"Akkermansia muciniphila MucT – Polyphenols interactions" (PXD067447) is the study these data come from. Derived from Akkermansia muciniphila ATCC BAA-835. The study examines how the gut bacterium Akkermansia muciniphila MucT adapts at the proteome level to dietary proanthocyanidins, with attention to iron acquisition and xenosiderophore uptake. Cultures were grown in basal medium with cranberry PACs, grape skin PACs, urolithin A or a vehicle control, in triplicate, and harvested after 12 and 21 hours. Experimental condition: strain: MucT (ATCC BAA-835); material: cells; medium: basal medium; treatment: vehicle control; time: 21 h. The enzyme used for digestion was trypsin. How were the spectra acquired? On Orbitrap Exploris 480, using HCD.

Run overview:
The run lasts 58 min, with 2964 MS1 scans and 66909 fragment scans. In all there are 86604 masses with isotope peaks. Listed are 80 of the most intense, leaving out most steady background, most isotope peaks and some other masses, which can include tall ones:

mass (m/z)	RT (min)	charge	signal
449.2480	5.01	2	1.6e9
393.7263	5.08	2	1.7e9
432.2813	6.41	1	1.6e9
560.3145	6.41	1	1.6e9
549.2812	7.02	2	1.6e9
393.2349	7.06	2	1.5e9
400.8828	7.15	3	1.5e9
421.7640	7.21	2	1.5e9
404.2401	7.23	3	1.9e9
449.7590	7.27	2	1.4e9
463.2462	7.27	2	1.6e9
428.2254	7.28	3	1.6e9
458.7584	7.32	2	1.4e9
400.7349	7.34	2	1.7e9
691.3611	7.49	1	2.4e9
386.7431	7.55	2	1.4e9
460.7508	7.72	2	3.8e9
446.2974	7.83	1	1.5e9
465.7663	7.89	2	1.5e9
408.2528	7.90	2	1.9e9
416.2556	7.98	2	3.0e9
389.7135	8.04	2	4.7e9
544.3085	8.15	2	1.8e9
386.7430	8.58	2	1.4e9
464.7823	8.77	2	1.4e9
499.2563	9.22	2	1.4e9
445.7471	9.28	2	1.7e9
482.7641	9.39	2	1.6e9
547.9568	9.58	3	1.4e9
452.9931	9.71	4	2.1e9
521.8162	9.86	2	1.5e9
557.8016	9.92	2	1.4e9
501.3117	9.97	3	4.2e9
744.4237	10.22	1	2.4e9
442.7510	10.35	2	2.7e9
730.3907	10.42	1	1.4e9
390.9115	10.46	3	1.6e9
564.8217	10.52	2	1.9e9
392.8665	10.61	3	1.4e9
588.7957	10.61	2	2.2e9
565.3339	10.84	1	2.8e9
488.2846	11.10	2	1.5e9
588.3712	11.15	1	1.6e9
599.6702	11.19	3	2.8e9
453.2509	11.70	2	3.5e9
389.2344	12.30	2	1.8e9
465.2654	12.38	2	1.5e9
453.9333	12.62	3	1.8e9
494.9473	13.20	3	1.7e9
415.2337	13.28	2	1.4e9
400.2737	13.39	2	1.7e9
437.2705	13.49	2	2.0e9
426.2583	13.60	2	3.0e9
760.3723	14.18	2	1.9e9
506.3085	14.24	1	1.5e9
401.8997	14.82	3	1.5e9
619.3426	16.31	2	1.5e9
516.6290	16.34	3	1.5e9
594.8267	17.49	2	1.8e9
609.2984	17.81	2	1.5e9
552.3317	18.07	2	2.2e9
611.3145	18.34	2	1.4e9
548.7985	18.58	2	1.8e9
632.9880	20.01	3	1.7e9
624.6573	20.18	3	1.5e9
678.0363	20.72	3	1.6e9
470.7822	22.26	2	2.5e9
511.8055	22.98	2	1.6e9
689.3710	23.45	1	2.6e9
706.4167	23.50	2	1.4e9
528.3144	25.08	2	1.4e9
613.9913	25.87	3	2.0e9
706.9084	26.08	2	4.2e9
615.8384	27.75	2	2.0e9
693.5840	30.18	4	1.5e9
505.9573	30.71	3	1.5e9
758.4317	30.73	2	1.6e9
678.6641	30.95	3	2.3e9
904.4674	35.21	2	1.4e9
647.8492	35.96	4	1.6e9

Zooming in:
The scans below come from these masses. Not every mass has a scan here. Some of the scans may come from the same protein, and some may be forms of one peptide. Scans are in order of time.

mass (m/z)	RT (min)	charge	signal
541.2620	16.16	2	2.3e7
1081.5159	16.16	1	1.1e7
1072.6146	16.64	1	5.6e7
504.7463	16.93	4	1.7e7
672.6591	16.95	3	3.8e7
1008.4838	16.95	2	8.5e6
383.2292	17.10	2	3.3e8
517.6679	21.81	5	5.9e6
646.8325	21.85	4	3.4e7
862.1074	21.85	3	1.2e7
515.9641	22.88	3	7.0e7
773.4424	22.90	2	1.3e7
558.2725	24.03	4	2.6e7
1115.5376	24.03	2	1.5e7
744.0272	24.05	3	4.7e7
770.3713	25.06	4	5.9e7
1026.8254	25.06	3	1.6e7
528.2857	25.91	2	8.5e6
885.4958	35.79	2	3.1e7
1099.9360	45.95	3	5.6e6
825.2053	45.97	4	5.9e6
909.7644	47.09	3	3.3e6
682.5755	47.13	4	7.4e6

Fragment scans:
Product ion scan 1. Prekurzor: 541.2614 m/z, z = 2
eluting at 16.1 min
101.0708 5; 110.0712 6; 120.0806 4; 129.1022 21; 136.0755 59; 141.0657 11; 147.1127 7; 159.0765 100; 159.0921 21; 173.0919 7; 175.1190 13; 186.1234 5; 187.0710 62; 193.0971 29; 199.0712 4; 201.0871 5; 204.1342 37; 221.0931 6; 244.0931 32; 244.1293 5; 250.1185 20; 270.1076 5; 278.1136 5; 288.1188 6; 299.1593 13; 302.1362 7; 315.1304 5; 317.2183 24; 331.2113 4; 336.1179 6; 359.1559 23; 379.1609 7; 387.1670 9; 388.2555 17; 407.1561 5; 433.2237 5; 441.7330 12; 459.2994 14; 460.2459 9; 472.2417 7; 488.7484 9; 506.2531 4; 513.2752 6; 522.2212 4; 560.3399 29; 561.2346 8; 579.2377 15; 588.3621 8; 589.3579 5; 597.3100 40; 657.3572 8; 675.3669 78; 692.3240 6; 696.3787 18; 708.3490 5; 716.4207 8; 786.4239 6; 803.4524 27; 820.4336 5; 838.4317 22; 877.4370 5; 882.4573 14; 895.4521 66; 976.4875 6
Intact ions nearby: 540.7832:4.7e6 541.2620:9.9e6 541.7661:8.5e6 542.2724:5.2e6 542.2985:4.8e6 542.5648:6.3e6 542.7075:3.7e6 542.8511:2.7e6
Best candidate: DAGYDTAAIGK [99%]
Source protein: Sulfatase (Amuc_0451, B2UNH7)
Matched peaks: 159.08: a2 | 675.37: y7 | 895.45: y9 | 187.07: b2 | 136.08: imm Y | 204.13: y2 | 244.09: b3 | 193.10: internal GY-CO | 560.34: y6 | 317.22: y3 | 359.16: internal DTAA | 838.43: y8 | 129.10: y1-H2O | 388.26: y4 | 657.36: y7-H2O | 147.11: y1 | 173.09: internal TA | 379.16: a4 | 221.09: internal GY | 336.12: internal GYD | 288.12: internal DTA | 186.12: y2-H2O | 407.16: b4 | 244.13: internal TAA | 877.44: y9-H2O | 270.11: internal DTA-H2O

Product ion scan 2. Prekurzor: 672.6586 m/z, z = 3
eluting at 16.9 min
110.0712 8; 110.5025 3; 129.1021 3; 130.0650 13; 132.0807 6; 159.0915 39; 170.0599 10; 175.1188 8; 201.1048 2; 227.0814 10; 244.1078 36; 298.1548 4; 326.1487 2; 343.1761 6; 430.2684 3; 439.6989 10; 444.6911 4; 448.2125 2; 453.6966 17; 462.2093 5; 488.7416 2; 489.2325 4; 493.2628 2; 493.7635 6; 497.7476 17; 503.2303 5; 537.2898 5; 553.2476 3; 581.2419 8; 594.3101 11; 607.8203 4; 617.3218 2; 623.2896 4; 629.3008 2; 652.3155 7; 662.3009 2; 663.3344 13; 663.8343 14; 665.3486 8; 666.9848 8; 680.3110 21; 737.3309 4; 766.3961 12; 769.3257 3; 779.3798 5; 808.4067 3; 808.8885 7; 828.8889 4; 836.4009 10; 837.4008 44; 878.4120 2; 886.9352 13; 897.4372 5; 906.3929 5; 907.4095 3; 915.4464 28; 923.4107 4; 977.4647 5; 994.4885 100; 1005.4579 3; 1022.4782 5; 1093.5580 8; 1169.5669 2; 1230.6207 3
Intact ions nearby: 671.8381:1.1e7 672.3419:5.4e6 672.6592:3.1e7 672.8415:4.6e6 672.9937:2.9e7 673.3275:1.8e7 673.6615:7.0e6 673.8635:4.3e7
Best candidate: WGVGGGGQSHVPMTAGPHQR [99%]
Source protein: Sulfatase (Amuc_0451, B2UNH7)
Matched peaks: 994.49: y9 | 837.40: y17²⁺ | 159.09: imm W | 244.11: b2 | 915.45: y19²⁺ | 497.75: y9²⁺ | 453.70: b10-NH3²⁺ | 886.94: y18²⁺ | 766.40: y7 | 594.31: y5 | 1093.56: y10 | 666.98: parent-NH3³⁺ | 110.07: imm H | 175.12: y1 | 665.35: y6 | 808.89: y16²⁺ | 343.18: b3 | 503.23: b11-NH3²⁺ | 462.21: b10²⁺ | 906.39: b10-NH3 | 977.46: y9-NH3 | 537.29: y4 | 897.44: y8 | 1022.48: b11 | 923.41: b10 | 489.23: y9-NH3²⁺ | 828.89: y17-NH3²⁺ | 769.33: b9-NH3 | 1005.46: b11-NH3 | 553.25: b7-H2O | 1230.62: y11 | 488.74: y9-H2O²⁺

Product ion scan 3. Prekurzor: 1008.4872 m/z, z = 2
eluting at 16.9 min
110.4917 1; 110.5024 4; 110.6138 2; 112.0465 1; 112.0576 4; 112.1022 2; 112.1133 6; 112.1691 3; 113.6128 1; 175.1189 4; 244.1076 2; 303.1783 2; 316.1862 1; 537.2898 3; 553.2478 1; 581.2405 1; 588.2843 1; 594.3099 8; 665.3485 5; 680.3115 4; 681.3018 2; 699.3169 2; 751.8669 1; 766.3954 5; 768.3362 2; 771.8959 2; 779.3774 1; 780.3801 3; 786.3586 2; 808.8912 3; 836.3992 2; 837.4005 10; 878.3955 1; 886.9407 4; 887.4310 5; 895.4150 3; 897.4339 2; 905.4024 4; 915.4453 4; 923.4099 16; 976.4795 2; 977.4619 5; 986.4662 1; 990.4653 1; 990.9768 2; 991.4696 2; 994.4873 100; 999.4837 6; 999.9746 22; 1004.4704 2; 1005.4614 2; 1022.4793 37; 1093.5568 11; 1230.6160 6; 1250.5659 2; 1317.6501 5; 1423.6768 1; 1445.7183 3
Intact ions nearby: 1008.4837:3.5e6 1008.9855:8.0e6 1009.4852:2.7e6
Same neutral mass as scan 2, in a different charge state and at about the same time. The peaks in common include that scan's y8, y9, y10, y11, y16²⁺, y17²⁺, y18²⁺ and y19²⁺.
Best candidate: WGVGGGGQSHVPMTAGPHQR [99%]
Source protein: Sulfatase (Amuc_0451, B2UNH7)
Matched peaks: 994.49: y9 | 1022.48: b11 | 999.97: parent-NH3²⁺ | 923.41: b10 | 1093.56: y10 | 837.40: y17²⁺ | 594.31: y5 | 999.48: parent-H2O²⁺ | 1230.62: y11 | 1317.65: y12 | 977.46: y9-NH3 | 665.35: y6 | 766.40: y7 | 915.45: y19²⁺ | 175.12: y1 | 886.94: y18²⁺ | 905.40: b10-H2O | 895.42: a10 | 537.29: y4 | 808.89: y16²⁺ | 1445.72: y13 | 780.38: y15²⁺ | 1005.46: b11-NH3 | 1004.47: b11-H2O | 244.11: b2 | 699.32: b8 | 303.18: y2 | 897.43: y8 | 786.36: b9 | 768.34: b9-H2O | 976.48: y9-H2O | 1250.57: b13 | 751.87: y14²⁺ | 553.25: b7-H2O

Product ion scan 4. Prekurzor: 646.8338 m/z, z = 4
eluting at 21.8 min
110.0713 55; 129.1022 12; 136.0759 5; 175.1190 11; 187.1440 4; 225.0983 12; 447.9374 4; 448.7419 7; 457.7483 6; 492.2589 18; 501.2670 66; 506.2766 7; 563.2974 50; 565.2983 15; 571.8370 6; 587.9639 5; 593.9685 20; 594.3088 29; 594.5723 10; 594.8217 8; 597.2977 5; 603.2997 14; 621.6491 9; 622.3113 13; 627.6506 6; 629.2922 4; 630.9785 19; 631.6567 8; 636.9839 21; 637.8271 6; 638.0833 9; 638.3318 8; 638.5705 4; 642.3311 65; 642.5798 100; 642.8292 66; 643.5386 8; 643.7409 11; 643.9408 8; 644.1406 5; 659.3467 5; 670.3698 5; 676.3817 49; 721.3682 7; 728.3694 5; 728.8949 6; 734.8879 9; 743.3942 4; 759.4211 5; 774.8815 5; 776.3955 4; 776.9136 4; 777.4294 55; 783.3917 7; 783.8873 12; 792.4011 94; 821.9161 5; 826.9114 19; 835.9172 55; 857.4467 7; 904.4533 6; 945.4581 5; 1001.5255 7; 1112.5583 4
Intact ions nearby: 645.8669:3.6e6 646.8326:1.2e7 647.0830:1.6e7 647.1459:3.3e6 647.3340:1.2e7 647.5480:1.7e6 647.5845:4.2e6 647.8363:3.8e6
Best candidate: VVRNNRFDQPIEDSHTLGTVMR [99%]
Source protein: Sulfatase (Amuc_0451, B2UNH7)
Matched peaks: 642.58: parent-NH3⁴⁺ | 792.40: b13²⁺ | 501.27: b8²⁺ | 642.83: parent-NH3⁴⁺ iso1 | 642.33: parent-H2O⁴⁺ | 835.92: b14²⁺ | 110.07: imm H | 777.43: y7 | 563.30: y5 | 676.38: y6 | 636.98: b16³⁺ | 826.91: b14-H2O²⁺ | 492.26: b8-H2O²⁺ | 565.30: b9²⁺ | 603.30: b15³⁺ | 783.89: b13-NH3²⁺ | 225.10: internal SH | 175.12: y1 | 734.89: b12²⁺ | 783.39: b13-H2O²⁺ | 448.74: y8-H2O²⁺ | 1001.53: b8 | 506.28: y4 | 457.75: y8²⁺ | 904.45: b15²⁺ | 597.30: y20⁴⁺ | 728.37: y13²⁺ | 759.42: y7-H2O | 670.37: b11²⁺ | 1112.56: b9-NH3

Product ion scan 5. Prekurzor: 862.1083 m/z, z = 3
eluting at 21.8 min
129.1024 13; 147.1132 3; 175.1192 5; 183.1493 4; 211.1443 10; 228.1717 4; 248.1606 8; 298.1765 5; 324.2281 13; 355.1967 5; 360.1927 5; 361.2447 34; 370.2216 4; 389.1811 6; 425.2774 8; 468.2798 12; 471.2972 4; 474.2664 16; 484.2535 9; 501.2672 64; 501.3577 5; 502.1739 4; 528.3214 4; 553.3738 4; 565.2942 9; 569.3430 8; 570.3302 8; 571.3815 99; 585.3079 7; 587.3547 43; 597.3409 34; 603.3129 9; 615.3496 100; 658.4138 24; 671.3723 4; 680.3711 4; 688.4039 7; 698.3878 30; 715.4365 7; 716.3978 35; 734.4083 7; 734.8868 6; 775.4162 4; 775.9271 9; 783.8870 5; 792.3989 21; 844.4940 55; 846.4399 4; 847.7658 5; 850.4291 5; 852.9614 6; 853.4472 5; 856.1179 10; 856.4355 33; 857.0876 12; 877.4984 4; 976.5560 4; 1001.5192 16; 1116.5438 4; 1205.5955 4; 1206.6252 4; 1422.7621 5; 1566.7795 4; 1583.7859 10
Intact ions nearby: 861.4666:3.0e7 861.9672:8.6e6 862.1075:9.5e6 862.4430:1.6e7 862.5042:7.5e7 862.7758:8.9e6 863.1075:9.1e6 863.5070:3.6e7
The same neutral mass as scan 4, in a different charge state and at about the same time. The peaks in common include scan 4's b8, b8²⁺, b9²⁺, b12²⁺, b13²⁺ and y1.
Best candidate: VVRNNRFDQPIEDSHTLGTVMR [90%]
Source protein: Sulfatase (Amuc_0451, B2UNH7)
Matched peaks: 501.27: b8²⁺ | 856.44: parent-NH3³⁺ | 792.40: b13²⁺ | 1001.52: b8 | 1583.79: b13 | 565.29: b9²⁺ | 734.89: b12²⁺ | 783.89: b13-NH3²⁺ | 175.12: y1 | 1205.60: b21²⁺ | 370.22: b6²⁺ | 1116.54: y10 | 1566.78: b13-NH3

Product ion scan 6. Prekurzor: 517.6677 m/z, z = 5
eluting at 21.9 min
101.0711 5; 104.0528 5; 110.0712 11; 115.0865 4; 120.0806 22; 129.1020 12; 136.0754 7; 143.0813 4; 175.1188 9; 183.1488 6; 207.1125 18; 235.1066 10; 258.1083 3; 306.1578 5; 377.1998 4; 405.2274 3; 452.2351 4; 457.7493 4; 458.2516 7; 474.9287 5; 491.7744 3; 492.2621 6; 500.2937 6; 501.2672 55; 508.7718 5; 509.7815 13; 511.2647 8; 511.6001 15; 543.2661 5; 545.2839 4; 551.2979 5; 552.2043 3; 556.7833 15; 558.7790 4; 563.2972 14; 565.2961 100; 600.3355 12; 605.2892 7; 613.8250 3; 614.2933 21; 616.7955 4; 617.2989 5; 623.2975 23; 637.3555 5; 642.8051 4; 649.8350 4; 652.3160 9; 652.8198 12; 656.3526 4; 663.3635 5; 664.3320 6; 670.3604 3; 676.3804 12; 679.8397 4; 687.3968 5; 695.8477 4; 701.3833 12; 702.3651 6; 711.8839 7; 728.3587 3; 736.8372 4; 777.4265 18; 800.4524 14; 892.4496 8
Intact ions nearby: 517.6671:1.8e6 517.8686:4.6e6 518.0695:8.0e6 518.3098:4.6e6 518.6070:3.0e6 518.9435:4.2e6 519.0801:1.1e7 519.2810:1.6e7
Same neutral mass as scan 5, at another charge and at about the same time. Recurring here: that scan's b8²⁺, b9²⁺ and y1.
Best candidate: VVRNNRFDQPIEDSHTLGTVMR [98%]
Source protein: Sulfatase (Amuc_0451, B2UNH7)
Matched peaks: 565.30: b9²⁺ | 501.27: b8²⁺ | 623.30: y11²⁺ | 120.08: imm F | 614.29: y11-H2O²⁺ | 777.43: y7 | 556.78: b9-NH3²⁺ | 563.30: y5 | 676.38: y6 | 110.07: imm H | 175.12: y1 | 492.26: b8-H2O²⁺ | 104.05: imm M | 306.16: y2 | 101.07: imm Q | 457.75: y8²⁺ | 377.20: b9³⁺ | 558.78: y10²⁺ | 545.28: y5-H2O | 679.84: y12²⁺ | 613.83: b10²⁺ | 728.36: y13²⁺ | 405.23: y3 | 670.36: b11²⁺

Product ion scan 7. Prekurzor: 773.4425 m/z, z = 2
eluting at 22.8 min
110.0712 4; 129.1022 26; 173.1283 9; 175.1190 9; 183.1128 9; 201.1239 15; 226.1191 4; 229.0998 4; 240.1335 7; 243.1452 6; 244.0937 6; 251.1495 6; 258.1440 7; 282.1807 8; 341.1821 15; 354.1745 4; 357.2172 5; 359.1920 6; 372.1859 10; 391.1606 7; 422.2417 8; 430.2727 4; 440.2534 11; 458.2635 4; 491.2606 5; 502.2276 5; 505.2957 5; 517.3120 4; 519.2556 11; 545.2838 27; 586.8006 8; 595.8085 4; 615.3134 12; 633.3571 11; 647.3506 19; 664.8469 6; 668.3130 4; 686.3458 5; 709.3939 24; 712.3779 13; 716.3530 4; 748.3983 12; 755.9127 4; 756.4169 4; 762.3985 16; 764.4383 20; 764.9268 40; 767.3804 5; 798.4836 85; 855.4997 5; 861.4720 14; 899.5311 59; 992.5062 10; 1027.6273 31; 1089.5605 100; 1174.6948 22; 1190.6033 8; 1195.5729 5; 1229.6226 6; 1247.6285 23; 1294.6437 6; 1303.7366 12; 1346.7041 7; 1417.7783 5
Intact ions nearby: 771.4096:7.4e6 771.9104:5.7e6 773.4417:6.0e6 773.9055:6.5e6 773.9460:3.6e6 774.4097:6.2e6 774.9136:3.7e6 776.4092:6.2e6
Best candidate: KNEFKTPALSALAR [99%]
Source protein: Sulfatase (Amuc_0451, B2UNH7)
Matched peaks: 798.48: y8 | 899.53: y9 | 764.93: parent-NH3²⁺ | 1027.63: y10 | 709.39: y13²⁺ | 1174.69: y11 | 764.44: parent-H2O²⁺ | 647.35: b5 | 1303.74: y12 | 748.40: b6 | 519.26: b4 | 440.25: internal PALSA | 372.19: b3 | 175.12: y1 | 282.18: internal PAL | 391.16: internal NEF | 243.15: b2 | 244.09: internal NE | 502.23: b4-NH3 | 1417.78: y13 | 491.26: a4 | 430.27: y4 | 517.31: y5 | 226.12: b2-NH3 | 354.17: b3-H2O
Probably mixed in: VTVGTPMVEGATVSAK, charge 2, m/z 773.91; its peaks: 201.12: b2 | 458.26: b5 | 505.30: y5 | 633.36: y7 | 762.40: y8 | 861.47: y9 | 992.51: y10 | 1089.56: y11 | 1190.60: y12 | 1247.63: y13 | 1346.70: y14

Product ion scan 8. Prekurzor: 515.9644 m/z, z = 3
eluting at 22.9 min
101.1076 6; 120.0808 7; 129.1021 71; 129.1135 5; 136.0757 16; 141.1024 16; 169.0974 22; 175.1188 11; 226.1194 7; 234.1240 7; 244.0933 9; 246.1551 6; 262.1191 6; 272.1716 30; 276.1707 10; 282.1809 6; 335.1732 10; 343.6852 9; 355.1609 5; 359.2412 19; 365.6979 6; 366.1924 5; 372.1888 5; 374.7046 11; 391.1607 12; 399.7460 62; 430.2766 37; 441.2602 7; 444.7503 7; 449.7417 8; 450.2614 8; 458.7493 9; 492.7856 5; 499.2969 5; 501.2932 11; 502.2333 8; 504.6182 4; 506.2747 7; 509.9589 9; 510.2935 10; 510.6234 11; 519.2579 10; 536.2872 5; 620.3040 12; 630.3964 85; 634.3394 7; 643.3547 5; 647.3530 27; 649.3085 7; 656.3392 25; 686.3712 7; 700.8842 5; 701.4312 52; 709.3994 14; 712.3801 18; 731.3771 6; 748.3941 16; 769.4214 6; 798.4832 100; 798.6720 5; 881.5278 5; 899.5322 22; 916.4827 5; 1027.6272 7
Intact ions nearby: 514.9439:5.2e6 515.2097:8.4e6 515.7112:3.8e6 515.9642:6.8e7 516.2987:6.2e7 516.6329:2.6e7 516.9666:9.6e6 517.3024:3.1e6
The same neutral mass as scan 7, at another charge and at about the same time. Recurring here: scan 7's b5, b6, y1, y4, y8, y9, y10 and y13²⁺.
Best candidate: KNEFKTPALSALAR [99%]
Source protein: Sulfatase (Amuc_0451, B2UNH7)
Matched peaks: 798.48: y8 | 630.40: y6 | 399.75: y8²⁺ | 701.43: y7 | 430.28: y4 | 647.35: b5 | 899.53: y9 | 169.10: internal PA | 359.24: y3 | 748.39: b6 | 141.10: internal PA-CO | 709.40: y13²⁺ | 391.16: internal NEF | 374.70: b6²⁺ | 175.12: y1 | 510.62: parent-NH3³⁺ iso1 | 510.29: parent-NH3³⁺ | 519.26: b4 | 276.17: internal FK | 458.75: b8²⁺ | 244.09: internal NE | 509.96: parent-H2O³⁺ | 502.23: b4-NH3 | 449.74: b8-H2O²⁺ | 441.26: y9-H2O²⁺ | 120.08: imm F | 226.12: b2-NH3 | 1027.63: y10 | 282.18: internal PAL | 246.16: y2 | 731.38: b6-NH3 | 365.70: b6-H2O²⁺ | 101.11: a1 | 372.19: b3 | 700.88: y13-NH3²⁺ | 499.30: y5-H2O | 916.48: b8 | 366.19: b6-NH3²⁺ | 881.53: y9-H2O | 129.11: imm R | 355.16: b3-NH3

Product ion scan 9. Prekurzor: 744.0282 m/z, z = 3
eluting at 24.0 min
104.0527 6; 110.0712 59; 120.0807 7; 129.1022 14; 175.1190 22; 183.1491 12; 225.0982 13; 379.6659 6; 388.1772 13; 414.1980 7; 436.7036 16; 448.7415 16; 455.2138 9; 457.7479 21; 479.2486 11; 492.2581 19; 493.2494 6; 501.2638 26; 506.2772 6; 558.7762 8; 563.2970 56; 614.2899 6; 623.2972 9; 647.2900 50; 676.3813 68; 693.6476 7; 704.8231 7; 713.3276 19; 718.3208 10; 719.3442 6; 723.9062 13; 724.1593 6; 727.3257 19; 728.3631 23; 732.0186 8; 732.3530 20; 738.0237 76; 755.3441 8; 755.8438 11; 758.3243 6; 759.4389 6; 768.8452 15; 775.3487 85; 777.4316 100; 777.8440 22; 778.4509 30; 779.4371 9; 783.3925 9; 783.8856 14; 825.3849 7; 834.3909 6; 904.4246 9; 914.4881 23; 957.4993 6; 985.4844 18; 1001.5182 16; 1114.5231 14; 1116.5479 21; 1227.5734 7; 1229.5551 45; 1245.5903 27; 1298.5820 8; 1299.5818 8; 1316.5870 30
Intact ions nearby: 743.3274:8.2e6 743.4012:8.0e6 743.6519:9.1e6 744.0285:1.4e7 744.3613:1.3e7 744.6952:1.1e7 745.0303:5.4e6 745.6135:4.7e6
Relative to scan 6, the neutral mass is about 354.24 Da lighter. Recurring here: scan 6's y1, y5, y6, y7, y8²⁺, y10²⁺, y11²⁺ and y13²⁺. Shifted by that mass, divided by the ion's charge: that scan's b9²⁺ to 388.18 (b6²⁺ here), b10²⁺ to 436.70 (b7²⁺ here), b11²⁺ to 493.25 (b8²⁺ here).
Best candidate: NNRFDQPIEDSHTLGTVMR [99%]
Source protein: Sulfatase (Amuc_0451, B2UNH7)
Matched peaks: 777.43: y7 | 775.35: b6 | 738.02: parent-H2O³⁺ | 676.38: y6 | 110.07: imm H | 563.30: y5 | 647.29: b5 | 1229.56: b10 | 1316.59: b11 | 1245.59: y11 | 501.26: y9²⁺ | 914.49: y8 | 728.36: y13²⁺ | 175.12: y1 | 777.84: b13²⁺ | 457.75: y8²⁺ | 1116.55: y10 | 492.26: y9-H2O²⁺ | 727.33: b12²⁺ | 985.48: b8 | 436.70: b7²⁺ | 448.74: y8-H2O²⁺ | 1001.52: y9 | 768.85: b13-H2O²⁺ | 783.89: y14-NH3²⁺ | 1114.52: b9 | 225.10: internal SH | 388.18: b6²⁺ | 718.32: b12-H2O²⁺ | 904.42: b16-H2O²⁺ | 783.39: y14-H2O²⁺ | 623.30: y11²⁺ | 455.21: internal PIED | 558.78: y10²⁺ | 1299.58: b11-H2O iso1 | 1298.58: b11-H2O | 1227.57: y11-H2O | 120.08: imm F | 825.38: b14-H2O²⁺ | 379.67: b6-NH3²⁺ | 506.28: y4 | 493.25: b8²⁺ | 614.29: y11-H2O²⁺ | 758.32: b6-NH3 | 834.39: b14²⁺ | 104.05: imm M

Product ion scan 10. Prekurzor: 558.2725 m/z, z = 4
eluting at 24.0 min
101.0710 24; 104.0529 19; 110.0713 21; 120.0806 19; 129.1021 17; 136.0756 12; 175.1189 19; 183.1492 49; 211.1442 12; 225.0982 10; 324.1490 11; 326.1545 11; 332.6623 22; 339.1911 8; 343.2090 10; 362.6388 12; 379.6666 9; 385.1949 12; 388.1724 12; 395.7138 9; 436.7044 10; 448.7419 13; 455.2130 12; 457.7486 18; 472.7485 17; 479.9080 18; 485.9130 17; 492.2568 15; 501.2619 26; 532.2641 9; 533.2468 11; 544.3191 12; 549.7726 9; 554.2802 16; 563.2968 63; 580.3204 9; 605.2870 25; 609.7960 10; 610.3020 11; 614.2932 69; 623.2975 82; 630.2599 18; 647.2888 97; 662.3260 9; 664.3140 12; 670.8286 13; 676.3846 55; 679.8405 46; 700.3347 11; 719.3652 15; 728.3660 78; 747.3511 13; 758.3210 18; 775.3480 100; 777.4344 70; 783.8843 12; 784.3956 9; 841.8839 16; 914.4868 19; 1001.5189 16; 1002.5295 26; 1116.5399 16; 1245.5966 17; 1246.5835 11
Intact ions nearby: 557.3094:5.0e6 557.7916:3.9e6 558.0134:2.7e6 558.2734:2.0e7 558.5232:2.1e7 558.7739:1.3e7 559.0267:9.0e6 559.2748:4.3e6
The same neutral mass as scan 9, at another charge and at about the same time. Recurring here: scan 9's y8, y8²⁺, y9, y9²⁺, y10, y11, y11²⁺ and y13²⁺.
Best candidate: NNRFDQPIEDSHTLGTVMR [99%]
Source protein: Sulfatase (Amuc_0451, B2UNH7)
Matched peaks: 775.35: b6 | 647.29: b5 | 623.30: y11²⁺ | 728.37: y13²⁺ | 777.43: y7 | 614.29: y11-H2O²⁺ | 563.30: y5 | 676.38: y6 | 183.15: internal PI-CO | 679.84: y12²⁺ | 501.26: y9²⁺ | 101.07: imm Q | 110.07: imm H | 914.49: y8 | 175.12: y1 | 104.05: imm M | 120.08: imm F | 457.75: y8²⁺ | 630.26: b5-NH3 | 758.32: b6-NH3 | 1245.60: y11 | 485.91: y13³⁺ | 1001.52: y9 | 1116.54: y10 | 719.37: y13-H2O²⁺ | 492.26: y9-H2O²⁺ | 747.35: a6 | 670.83: y12-H2O²⁺ | 448.74: y8-H2O²⁺ | 385.19: b3 | 783.88: y14-NH3²⁺ | 211.14: internal PI | 455.21: internal PIED | 324.15: b5²⁺ | 533.25: internal NRFD | 225.10: internal SH | 436.70: b7²⁺ | 532.26: b4 | 549.77: y10-H2O²⁺ | 379.67: b6-NH3²⁺

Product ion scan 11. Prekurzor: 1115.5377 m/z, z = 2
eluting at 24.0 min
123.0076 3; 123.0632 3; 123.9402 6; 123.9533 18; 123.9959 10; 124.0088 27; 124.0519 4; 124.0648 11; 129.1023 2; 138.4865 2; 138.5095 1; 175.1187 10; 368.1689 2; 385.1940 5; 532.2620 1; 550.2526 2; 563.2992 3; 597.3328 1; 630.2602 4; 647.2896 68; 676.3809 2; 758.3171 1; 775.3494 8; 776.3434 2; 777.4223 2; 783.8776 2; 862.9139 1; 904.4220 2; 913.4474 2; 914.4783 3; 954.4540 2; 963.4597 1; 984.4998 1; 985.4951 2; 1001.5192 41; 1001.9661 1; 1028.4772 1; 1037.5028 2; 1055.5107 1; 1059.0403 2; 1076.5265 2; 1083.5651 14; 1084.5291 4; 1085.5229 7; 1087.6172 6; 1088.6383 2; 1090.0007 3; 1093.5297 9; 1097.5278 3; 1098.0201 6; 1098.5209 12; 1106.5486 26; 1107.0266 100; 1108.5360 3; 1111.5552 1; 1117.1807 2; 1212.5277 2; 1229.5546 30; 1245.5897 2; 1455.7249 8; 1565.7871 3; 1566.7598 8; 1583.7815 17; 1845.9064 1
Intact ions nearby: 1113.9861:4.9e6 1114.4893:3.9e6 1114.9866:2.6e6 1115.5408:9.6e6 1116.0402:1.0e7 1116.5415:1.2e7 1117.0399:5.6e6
Same neutral mass as scan 10, in a different charge state and at about the same time. The peaks in common include scan 10's b5, b6, y1, y5, y6, y7, y9 and y11.
Best candidate: NNRFDQPIEDSHTLGTVMR [99%]
Source protein: Sulfatase (Amuc_0451, B2UNH7)
Matched peaks: 1107.03: parent-NH3²⁺ | 647.29: b5 | 1001.52: y9 | 1229.55: b10 | 1583.78: y14 | 175.12: y1 | 1566.76: y14-NH3 | 1455.72: y13 | 775.35: b6 | 385.19: b3 | 630.26: b5-NH3 | 1565.79: y14-H2O | 563.30: y5 | 904.42: b16-H2O²⁺ | 368.17: b3-NH3 | 676.38: y6 | 1245.59: y11 | 783.88: y14-NH3²⁺ | 954.45: b17-NH3²⁺ | 777.42: y7 | 1212.53: b10-NH3 | 532.26: b4 | 984.50: y9-NH3 | 758.32: b6-NH3 | 1028.48: b18²⁺

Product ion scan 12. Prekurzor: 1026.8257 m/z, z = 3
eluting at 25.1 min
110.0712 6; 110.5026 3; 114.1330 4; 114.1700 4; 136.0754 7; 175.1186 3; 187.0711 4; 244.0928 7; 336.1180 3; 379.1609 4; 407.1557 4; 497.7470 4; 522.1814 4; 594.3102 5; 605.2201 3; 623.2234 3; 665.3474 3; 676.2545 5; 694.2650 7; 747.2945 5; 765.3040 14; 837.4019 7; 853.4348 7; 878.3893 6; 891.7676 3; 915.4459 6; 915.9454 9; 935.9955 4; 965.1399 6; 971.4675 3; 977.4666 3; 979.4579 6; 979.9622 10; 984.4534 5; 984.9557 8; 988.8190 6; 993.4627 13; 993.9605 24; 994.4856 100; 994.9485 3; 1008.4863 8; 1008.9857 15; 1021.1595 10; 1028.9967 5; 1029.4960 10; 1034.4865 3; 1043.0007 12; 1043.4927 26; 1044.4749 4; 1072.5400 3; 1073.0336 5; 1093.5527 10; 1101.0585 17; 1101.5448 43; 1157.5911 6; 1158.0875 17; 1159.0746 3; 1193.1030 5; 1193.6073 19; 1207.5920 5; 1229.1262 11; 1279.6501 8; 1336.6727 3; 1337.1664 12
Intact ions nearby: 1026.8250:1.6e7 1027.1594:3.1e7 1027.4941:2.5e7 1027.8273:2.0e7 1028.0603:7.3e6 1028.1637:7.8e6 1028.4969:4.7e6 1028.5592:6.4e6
Compared with scan 3, this peptide measures about 1062.50 Da heavier. Recurring here: that scan's y1, y5, y6, y9, y10, y17²⁺ and y19²⁺.
Best candidate: DAGYDTAAIGKWGVGGGGQSHVPMTAGPHQR [99%]
Source protein: Sulfatase (Amuc_0451, B2UNH7)
Matched peaks: 994.49: y9 | 993.96: b21²⁺ iso1 | 1101.06: y22²⁺ | 1008.99: y20²⁺ iso1 | 765.30: b8 | 993.46: b21²⁺ | 1043.00: b22²⁺ | 1093.55: y10 | 1021.16: parent-NH3³⁺ | 915.95: y19²⁺ iso1 | 984.96: b21-NH3²⁺ | 1008.49: y20²⁺ | 244.09: b3 | 136.08: imm Y | 837.40: y17²⁺ | 694.27: b7 | 915.45: y19²⁺ | 1157.59: y23²⁺ | 878.39: b9 | 110.07: imm H | 1073.03: y21²⁺ iso1 | 1193.10: y24²⁺ | 676.25: b7-H2O | 984.45: b21-H2O²⁺ | 594.31: y5 | 747.29: b8-H2O | 407.16: b4 | 522.18: b5 | 497.75: y9²⁺ | 379.16: a4 | 187.07: b2 | 623.22: b6 | 665.35: y6 | 977.47: y9-NH3 | 1072.54: y21²⁺ | 1034.49: b22-NH3²⁺ | 175.12: y1 | 336.12: internal GYD | 1336.67: y27²⁺ | 605.22: b6-H2O

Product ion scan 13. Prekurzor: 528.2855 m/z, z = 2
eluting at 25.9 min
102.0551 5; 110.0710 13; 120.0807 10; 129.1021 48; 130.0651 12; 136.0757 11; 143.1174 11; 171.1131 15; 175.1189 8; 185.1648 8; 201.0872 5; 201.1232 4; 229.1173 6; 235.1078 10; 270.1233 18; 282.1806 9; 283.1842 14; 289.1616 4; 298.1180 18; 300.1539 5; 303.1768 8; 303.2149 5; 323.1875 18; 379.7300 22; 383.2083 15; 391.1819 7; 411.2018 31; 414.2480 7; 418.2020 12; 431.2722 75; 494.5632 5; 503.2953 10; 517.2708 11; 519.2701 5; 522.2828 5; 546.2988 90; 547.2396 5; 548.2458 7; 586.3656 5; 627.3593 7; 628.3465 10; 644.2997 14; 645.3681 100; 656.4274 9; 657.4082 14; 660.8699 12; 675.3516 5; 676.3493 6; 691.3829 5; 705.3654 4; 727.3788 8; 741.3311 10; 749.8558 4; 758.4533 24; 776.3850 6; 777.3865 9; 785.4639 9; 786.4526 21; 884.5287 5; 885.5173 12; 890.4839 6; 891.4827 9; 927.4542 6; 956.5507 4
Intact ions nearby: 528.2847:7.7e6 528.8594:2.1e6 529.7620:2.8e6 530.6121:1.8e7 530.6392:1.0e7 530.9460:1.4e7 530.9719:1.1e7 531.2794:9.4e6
Best candidate: [Gln->pyro-Glu]-QWIVDQRK [99%]
Source protein: Sulfatase (Amuc_0451, B2UNH7)
Matched peaks: 645.37: y5 | 546.30: y4 | 431.27: y3 | 129.10: y1-H2O | 411.20: b3 | 758.45: y6 | 379.73: y6²⁺ | 298.12: b2 | 323.19: y5²⁺ | 270.12: a2 | 383.21: a3 | 628.35: y5-NH3 | 627.36: y5-H2O | 414.25: y3-NH3 | 303.21: y2

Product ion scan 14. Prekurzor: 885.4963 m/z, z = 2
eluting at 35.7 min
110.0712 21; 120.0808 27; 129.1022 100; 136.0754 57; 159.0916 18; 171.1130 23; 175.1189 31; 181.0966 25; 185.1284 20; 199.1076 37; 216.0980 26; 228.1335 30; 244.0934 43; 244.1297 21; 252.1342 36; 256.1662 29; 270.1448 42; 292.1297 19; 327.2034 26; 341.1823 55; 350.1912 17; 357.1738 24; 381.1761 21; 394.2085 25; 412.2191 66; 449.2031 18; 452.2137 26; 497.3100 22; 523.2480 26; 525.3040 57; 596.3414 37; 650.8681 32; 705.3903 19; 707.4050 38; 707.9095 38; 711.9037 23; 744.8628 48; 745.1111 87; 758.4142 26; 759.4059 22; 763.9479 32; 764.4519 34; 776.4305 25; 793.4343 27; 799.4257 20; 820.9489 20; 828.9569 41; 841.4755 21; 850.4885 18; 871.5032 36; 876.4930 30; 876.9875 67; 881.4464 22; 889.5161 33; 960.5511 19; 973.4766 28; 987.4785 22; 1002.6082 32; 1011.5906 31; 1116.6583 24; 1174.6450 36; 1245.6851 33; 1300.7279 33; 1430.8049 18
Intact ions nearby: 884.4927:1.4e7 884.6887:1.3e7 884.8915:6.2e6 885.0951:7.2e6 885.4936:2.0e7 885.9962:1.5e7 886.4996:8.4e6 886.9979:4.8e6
Best candidate: TPALSAMAREGIQLRR [50%]
Source protein: a variant or close relative of Sulfatase (Amuc_0451, B2UNH7), if the peptide is right
Matched peaks: 876.99: parent-NH3²⁺ | 270.14: b3 | 199.11: b2 | 871.50: y7 | 252.13: b3-H2O | 1300.73: y11 | 650.87: y11²⁺ | 175.12: y1 | 876.49: parent-H2O²⁺ | 181.10: b2-H2O | 171.11: a2

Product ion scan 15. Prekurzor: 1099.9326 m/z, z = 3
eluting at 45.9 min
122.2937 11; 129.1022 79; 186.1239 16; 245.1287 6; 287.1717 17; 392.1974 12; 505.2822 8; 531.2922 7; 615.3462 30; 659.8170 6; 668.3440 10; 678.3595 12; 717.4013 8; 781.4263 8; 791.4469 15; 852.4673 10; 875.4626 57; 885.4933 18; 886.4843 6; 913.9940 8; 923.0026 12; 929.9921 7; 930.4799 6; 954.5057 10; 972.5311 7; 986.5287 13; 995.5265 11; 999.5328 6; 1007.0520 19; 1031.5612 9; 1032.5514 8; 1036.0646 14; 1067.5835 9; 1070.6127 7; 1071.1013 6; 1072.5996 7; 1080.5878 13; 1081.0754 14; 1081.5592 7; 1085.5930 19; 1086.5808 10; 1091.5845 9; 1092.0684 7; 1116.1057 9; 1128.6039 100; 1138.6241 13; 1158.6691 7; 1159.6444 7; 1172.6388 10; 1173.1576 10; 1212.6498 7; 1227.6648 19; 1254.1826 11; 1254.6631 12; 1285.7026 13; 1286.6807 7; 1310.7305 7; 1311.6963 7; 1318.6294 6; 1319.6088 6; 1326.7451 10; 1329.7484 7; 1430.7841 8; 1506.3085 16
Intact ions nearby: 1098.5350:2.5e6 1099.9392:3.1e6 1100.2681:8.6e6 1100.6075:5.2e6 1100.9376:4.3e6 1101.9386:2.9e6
Best candidate: TGKPFFLYLAFPAPHGNLVVPGVPYPSGGGLK [99%]
Source protein: Sulfatase (Amuc_0451, B2UNH7)
Matched peaks: 1128.60: y12 | 129.10: y1-H2O | 875.46: y9 | 615.35: y7 | 1085.59: b20²⁺ | 1227.66: y13 | 1007.05: y21²⁺ | 287.17: b3 | 1506.31: y29²⁺ | 186.12: internal GK | 791.45: b7 | 1036.06: b19²⁺ | 1080.59: y22²⁺ | 986.53: b18²⁺ | 1138.62: b10 | 1285.70: b11 | 392.20: internal PFF | 678.36: b6 | 923.00: y19²⁺ | 1254.18: y25²⁺ | 1172.64: y24²⁺ | 954.51: b8 | 668.34: internal PFFLY | 1326.75: y14 | 1116.11: y23²⁺ | 1067.58: b9 | 1031.56: y11 | 913.99: y19-H2O²⁺ | 781.43: internal PFFLYL | 505.28: internal PFFL | 531.29: b5 | 1310.73: y26²⁺ | 929.99: b17²⁺ | 245.13: internal PF

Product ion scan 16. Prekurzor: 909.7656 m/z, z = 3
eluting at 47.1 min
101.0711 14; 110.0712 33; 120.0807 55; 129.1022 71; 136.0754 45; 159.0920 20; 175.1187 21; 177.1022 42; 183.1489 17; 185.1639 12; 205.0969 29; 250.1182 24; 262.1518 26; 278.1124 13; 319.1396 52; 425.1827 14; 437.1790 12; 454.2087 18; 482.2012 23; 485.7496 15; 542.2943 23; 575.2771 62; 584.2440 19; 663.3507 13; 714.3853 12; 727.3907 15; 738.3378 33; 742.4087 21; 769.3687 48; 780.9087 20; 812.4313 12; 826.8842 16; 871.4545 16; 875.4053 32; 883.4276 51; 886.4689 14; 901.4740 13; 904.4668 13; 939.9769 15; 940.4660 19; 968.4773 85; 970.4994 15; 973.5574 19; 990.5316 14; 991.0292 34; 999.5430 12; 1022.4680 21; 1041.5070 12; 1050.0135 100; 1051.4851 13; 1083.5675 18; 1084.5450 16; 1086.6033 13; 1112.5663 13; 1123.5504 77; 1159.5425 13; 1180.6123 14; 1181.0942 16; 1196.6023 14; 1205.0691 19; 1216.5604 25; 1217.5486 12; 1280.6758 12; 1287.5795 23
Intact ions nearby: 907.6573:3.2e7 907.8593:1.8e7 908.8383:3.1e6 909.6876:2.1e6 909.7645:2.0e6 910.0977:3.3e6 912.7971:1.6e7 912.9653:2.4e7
Best candidate: GFNYFYGILDHLAGHFHYPSESR [99%]
Source protein: Sulfatase (Amuc_0451, B2UNH7)
Matched peaks: 1050.01: y18²⁺ | 968.48: y17²⁺ | 1123.55: y19²⁺ | 575.28: y5 | 120.08: imm F | 319.14: b3 | 883.43: y15²⁺ | 769.37: y13²⁺ | 136.08: imm Y | 177.10: a2 | 738.34: y6 | 110.07: imm H | 875.41: y7 | 205.10: b2 | 262.15: y2 | 1216.56: y10 | 250.12: internal NY-CO | 1287.58: y11 | 482.20: b4 | 1022.47: y8 | 175.12: y1 | 1205.07: y20²⁺ | 454.21: a4 | 826.88: y14²⁺ | 939.98: y16²⁺ | 425.18: internal FNY | 1159.54: y9 | 278.11: internal NY | 1041.51: y18-NH3²⁺

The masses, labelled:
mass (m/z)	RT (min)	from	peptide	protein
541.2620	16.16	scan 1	DAGYDTAAIGK	Sulfatase (B2UNH7)
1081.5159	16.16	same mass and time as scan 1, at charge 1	DAGYDTAAIGK	Sulfatase (B2UNH7)
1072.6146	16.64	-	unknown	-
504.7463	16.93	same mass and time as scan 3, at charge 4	WGVGGGGQSHVPMTAGPHQR	Sulfatase (B2UNH7)
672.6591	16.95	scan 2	WGVGGGGQSHVPMTAGPHQR	Sulfatase (B2UNH7)
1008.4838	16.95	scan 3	WGVGGGGQSHVPMTAGPHQR	Sulfatase (B2UNH7)
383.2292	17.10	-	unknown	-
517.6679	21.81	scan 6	VVRNNRFDQPIEDSHTLGTVMR	Sulfatase (B2UNH7)
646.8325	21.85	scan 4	VVRNNRFDQPIEDSHTLGTVMR	Sulfatase (B2UNH7)
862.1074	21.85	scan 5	VVRNNRFDQPIEDSHTLGTVMR	Sulfatase (B2UNH7)
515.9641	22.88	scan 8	KNEFKTPALSALAR	Sulfatase (B2UNH7)
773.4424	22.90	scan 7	KNEFKTPALSALAR	Sulfatase (B2UNH7)
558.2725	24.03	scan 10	NNRFDQPIEDSHTLGTVMR	Sulfatase (B2UNH7)
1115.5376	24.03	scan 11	NNRFDQPIEDSHTLGTVMR	Sulfatase (B2UNH7)
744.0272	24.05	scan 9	NNRFDQPIEDSHTLGTVMR	Sulfatase (B2UNH7)
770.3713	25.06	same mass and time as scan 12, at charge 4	DAGYDTAAIGKWGVGGGGQSHVPMTAGPHQR	Sulfatase (B2UNH7)
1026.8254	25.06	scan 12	DAGYDTAAIGKWGVGGGGQSHVPMTAGPHQR	Sulfatase (B2UNH7)
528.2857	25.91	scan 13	[Gln->pyro-Glu]-QWIVDQRK	Sulfatase (B2UNH7)
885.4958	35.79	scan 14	TPALSAMAREGIQLRR (only a guess)	a variant or close relative of Sulfatase (B2UNH7), if the peptide is right
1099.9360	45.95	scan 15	TGKPFFLYLAFPAPHGNLVVPGVPYPSGGGLK	Sulfatase (B2UNH7)
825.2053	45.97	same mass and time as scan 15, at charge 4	TGKPFFLYLAFPAPHGNLVVPGVPYPSGGGLK	Sulfatase (B2UNH7)
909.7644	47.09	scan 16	GFNYFYGILDHLAGHFHYPSESR	Sulfatase (B2UNH7)
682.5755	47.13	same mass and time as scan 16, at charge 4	GFNYFYGILDHLAGHFHYPSESR	Sulfatase (B2UNH7)

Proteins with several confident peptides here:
- Scans 1, 2, 3, 4, 5, 6, 7, 8, 9, 10, 11, 12, 13, 15 and 16: 9 peptides of Sulfatase (Amuc_0451, B2UNH7). These scans cover residues 69-82, 115-190, 227-234 and 239-270 of its 719 residues. Scan 14 may belong here too.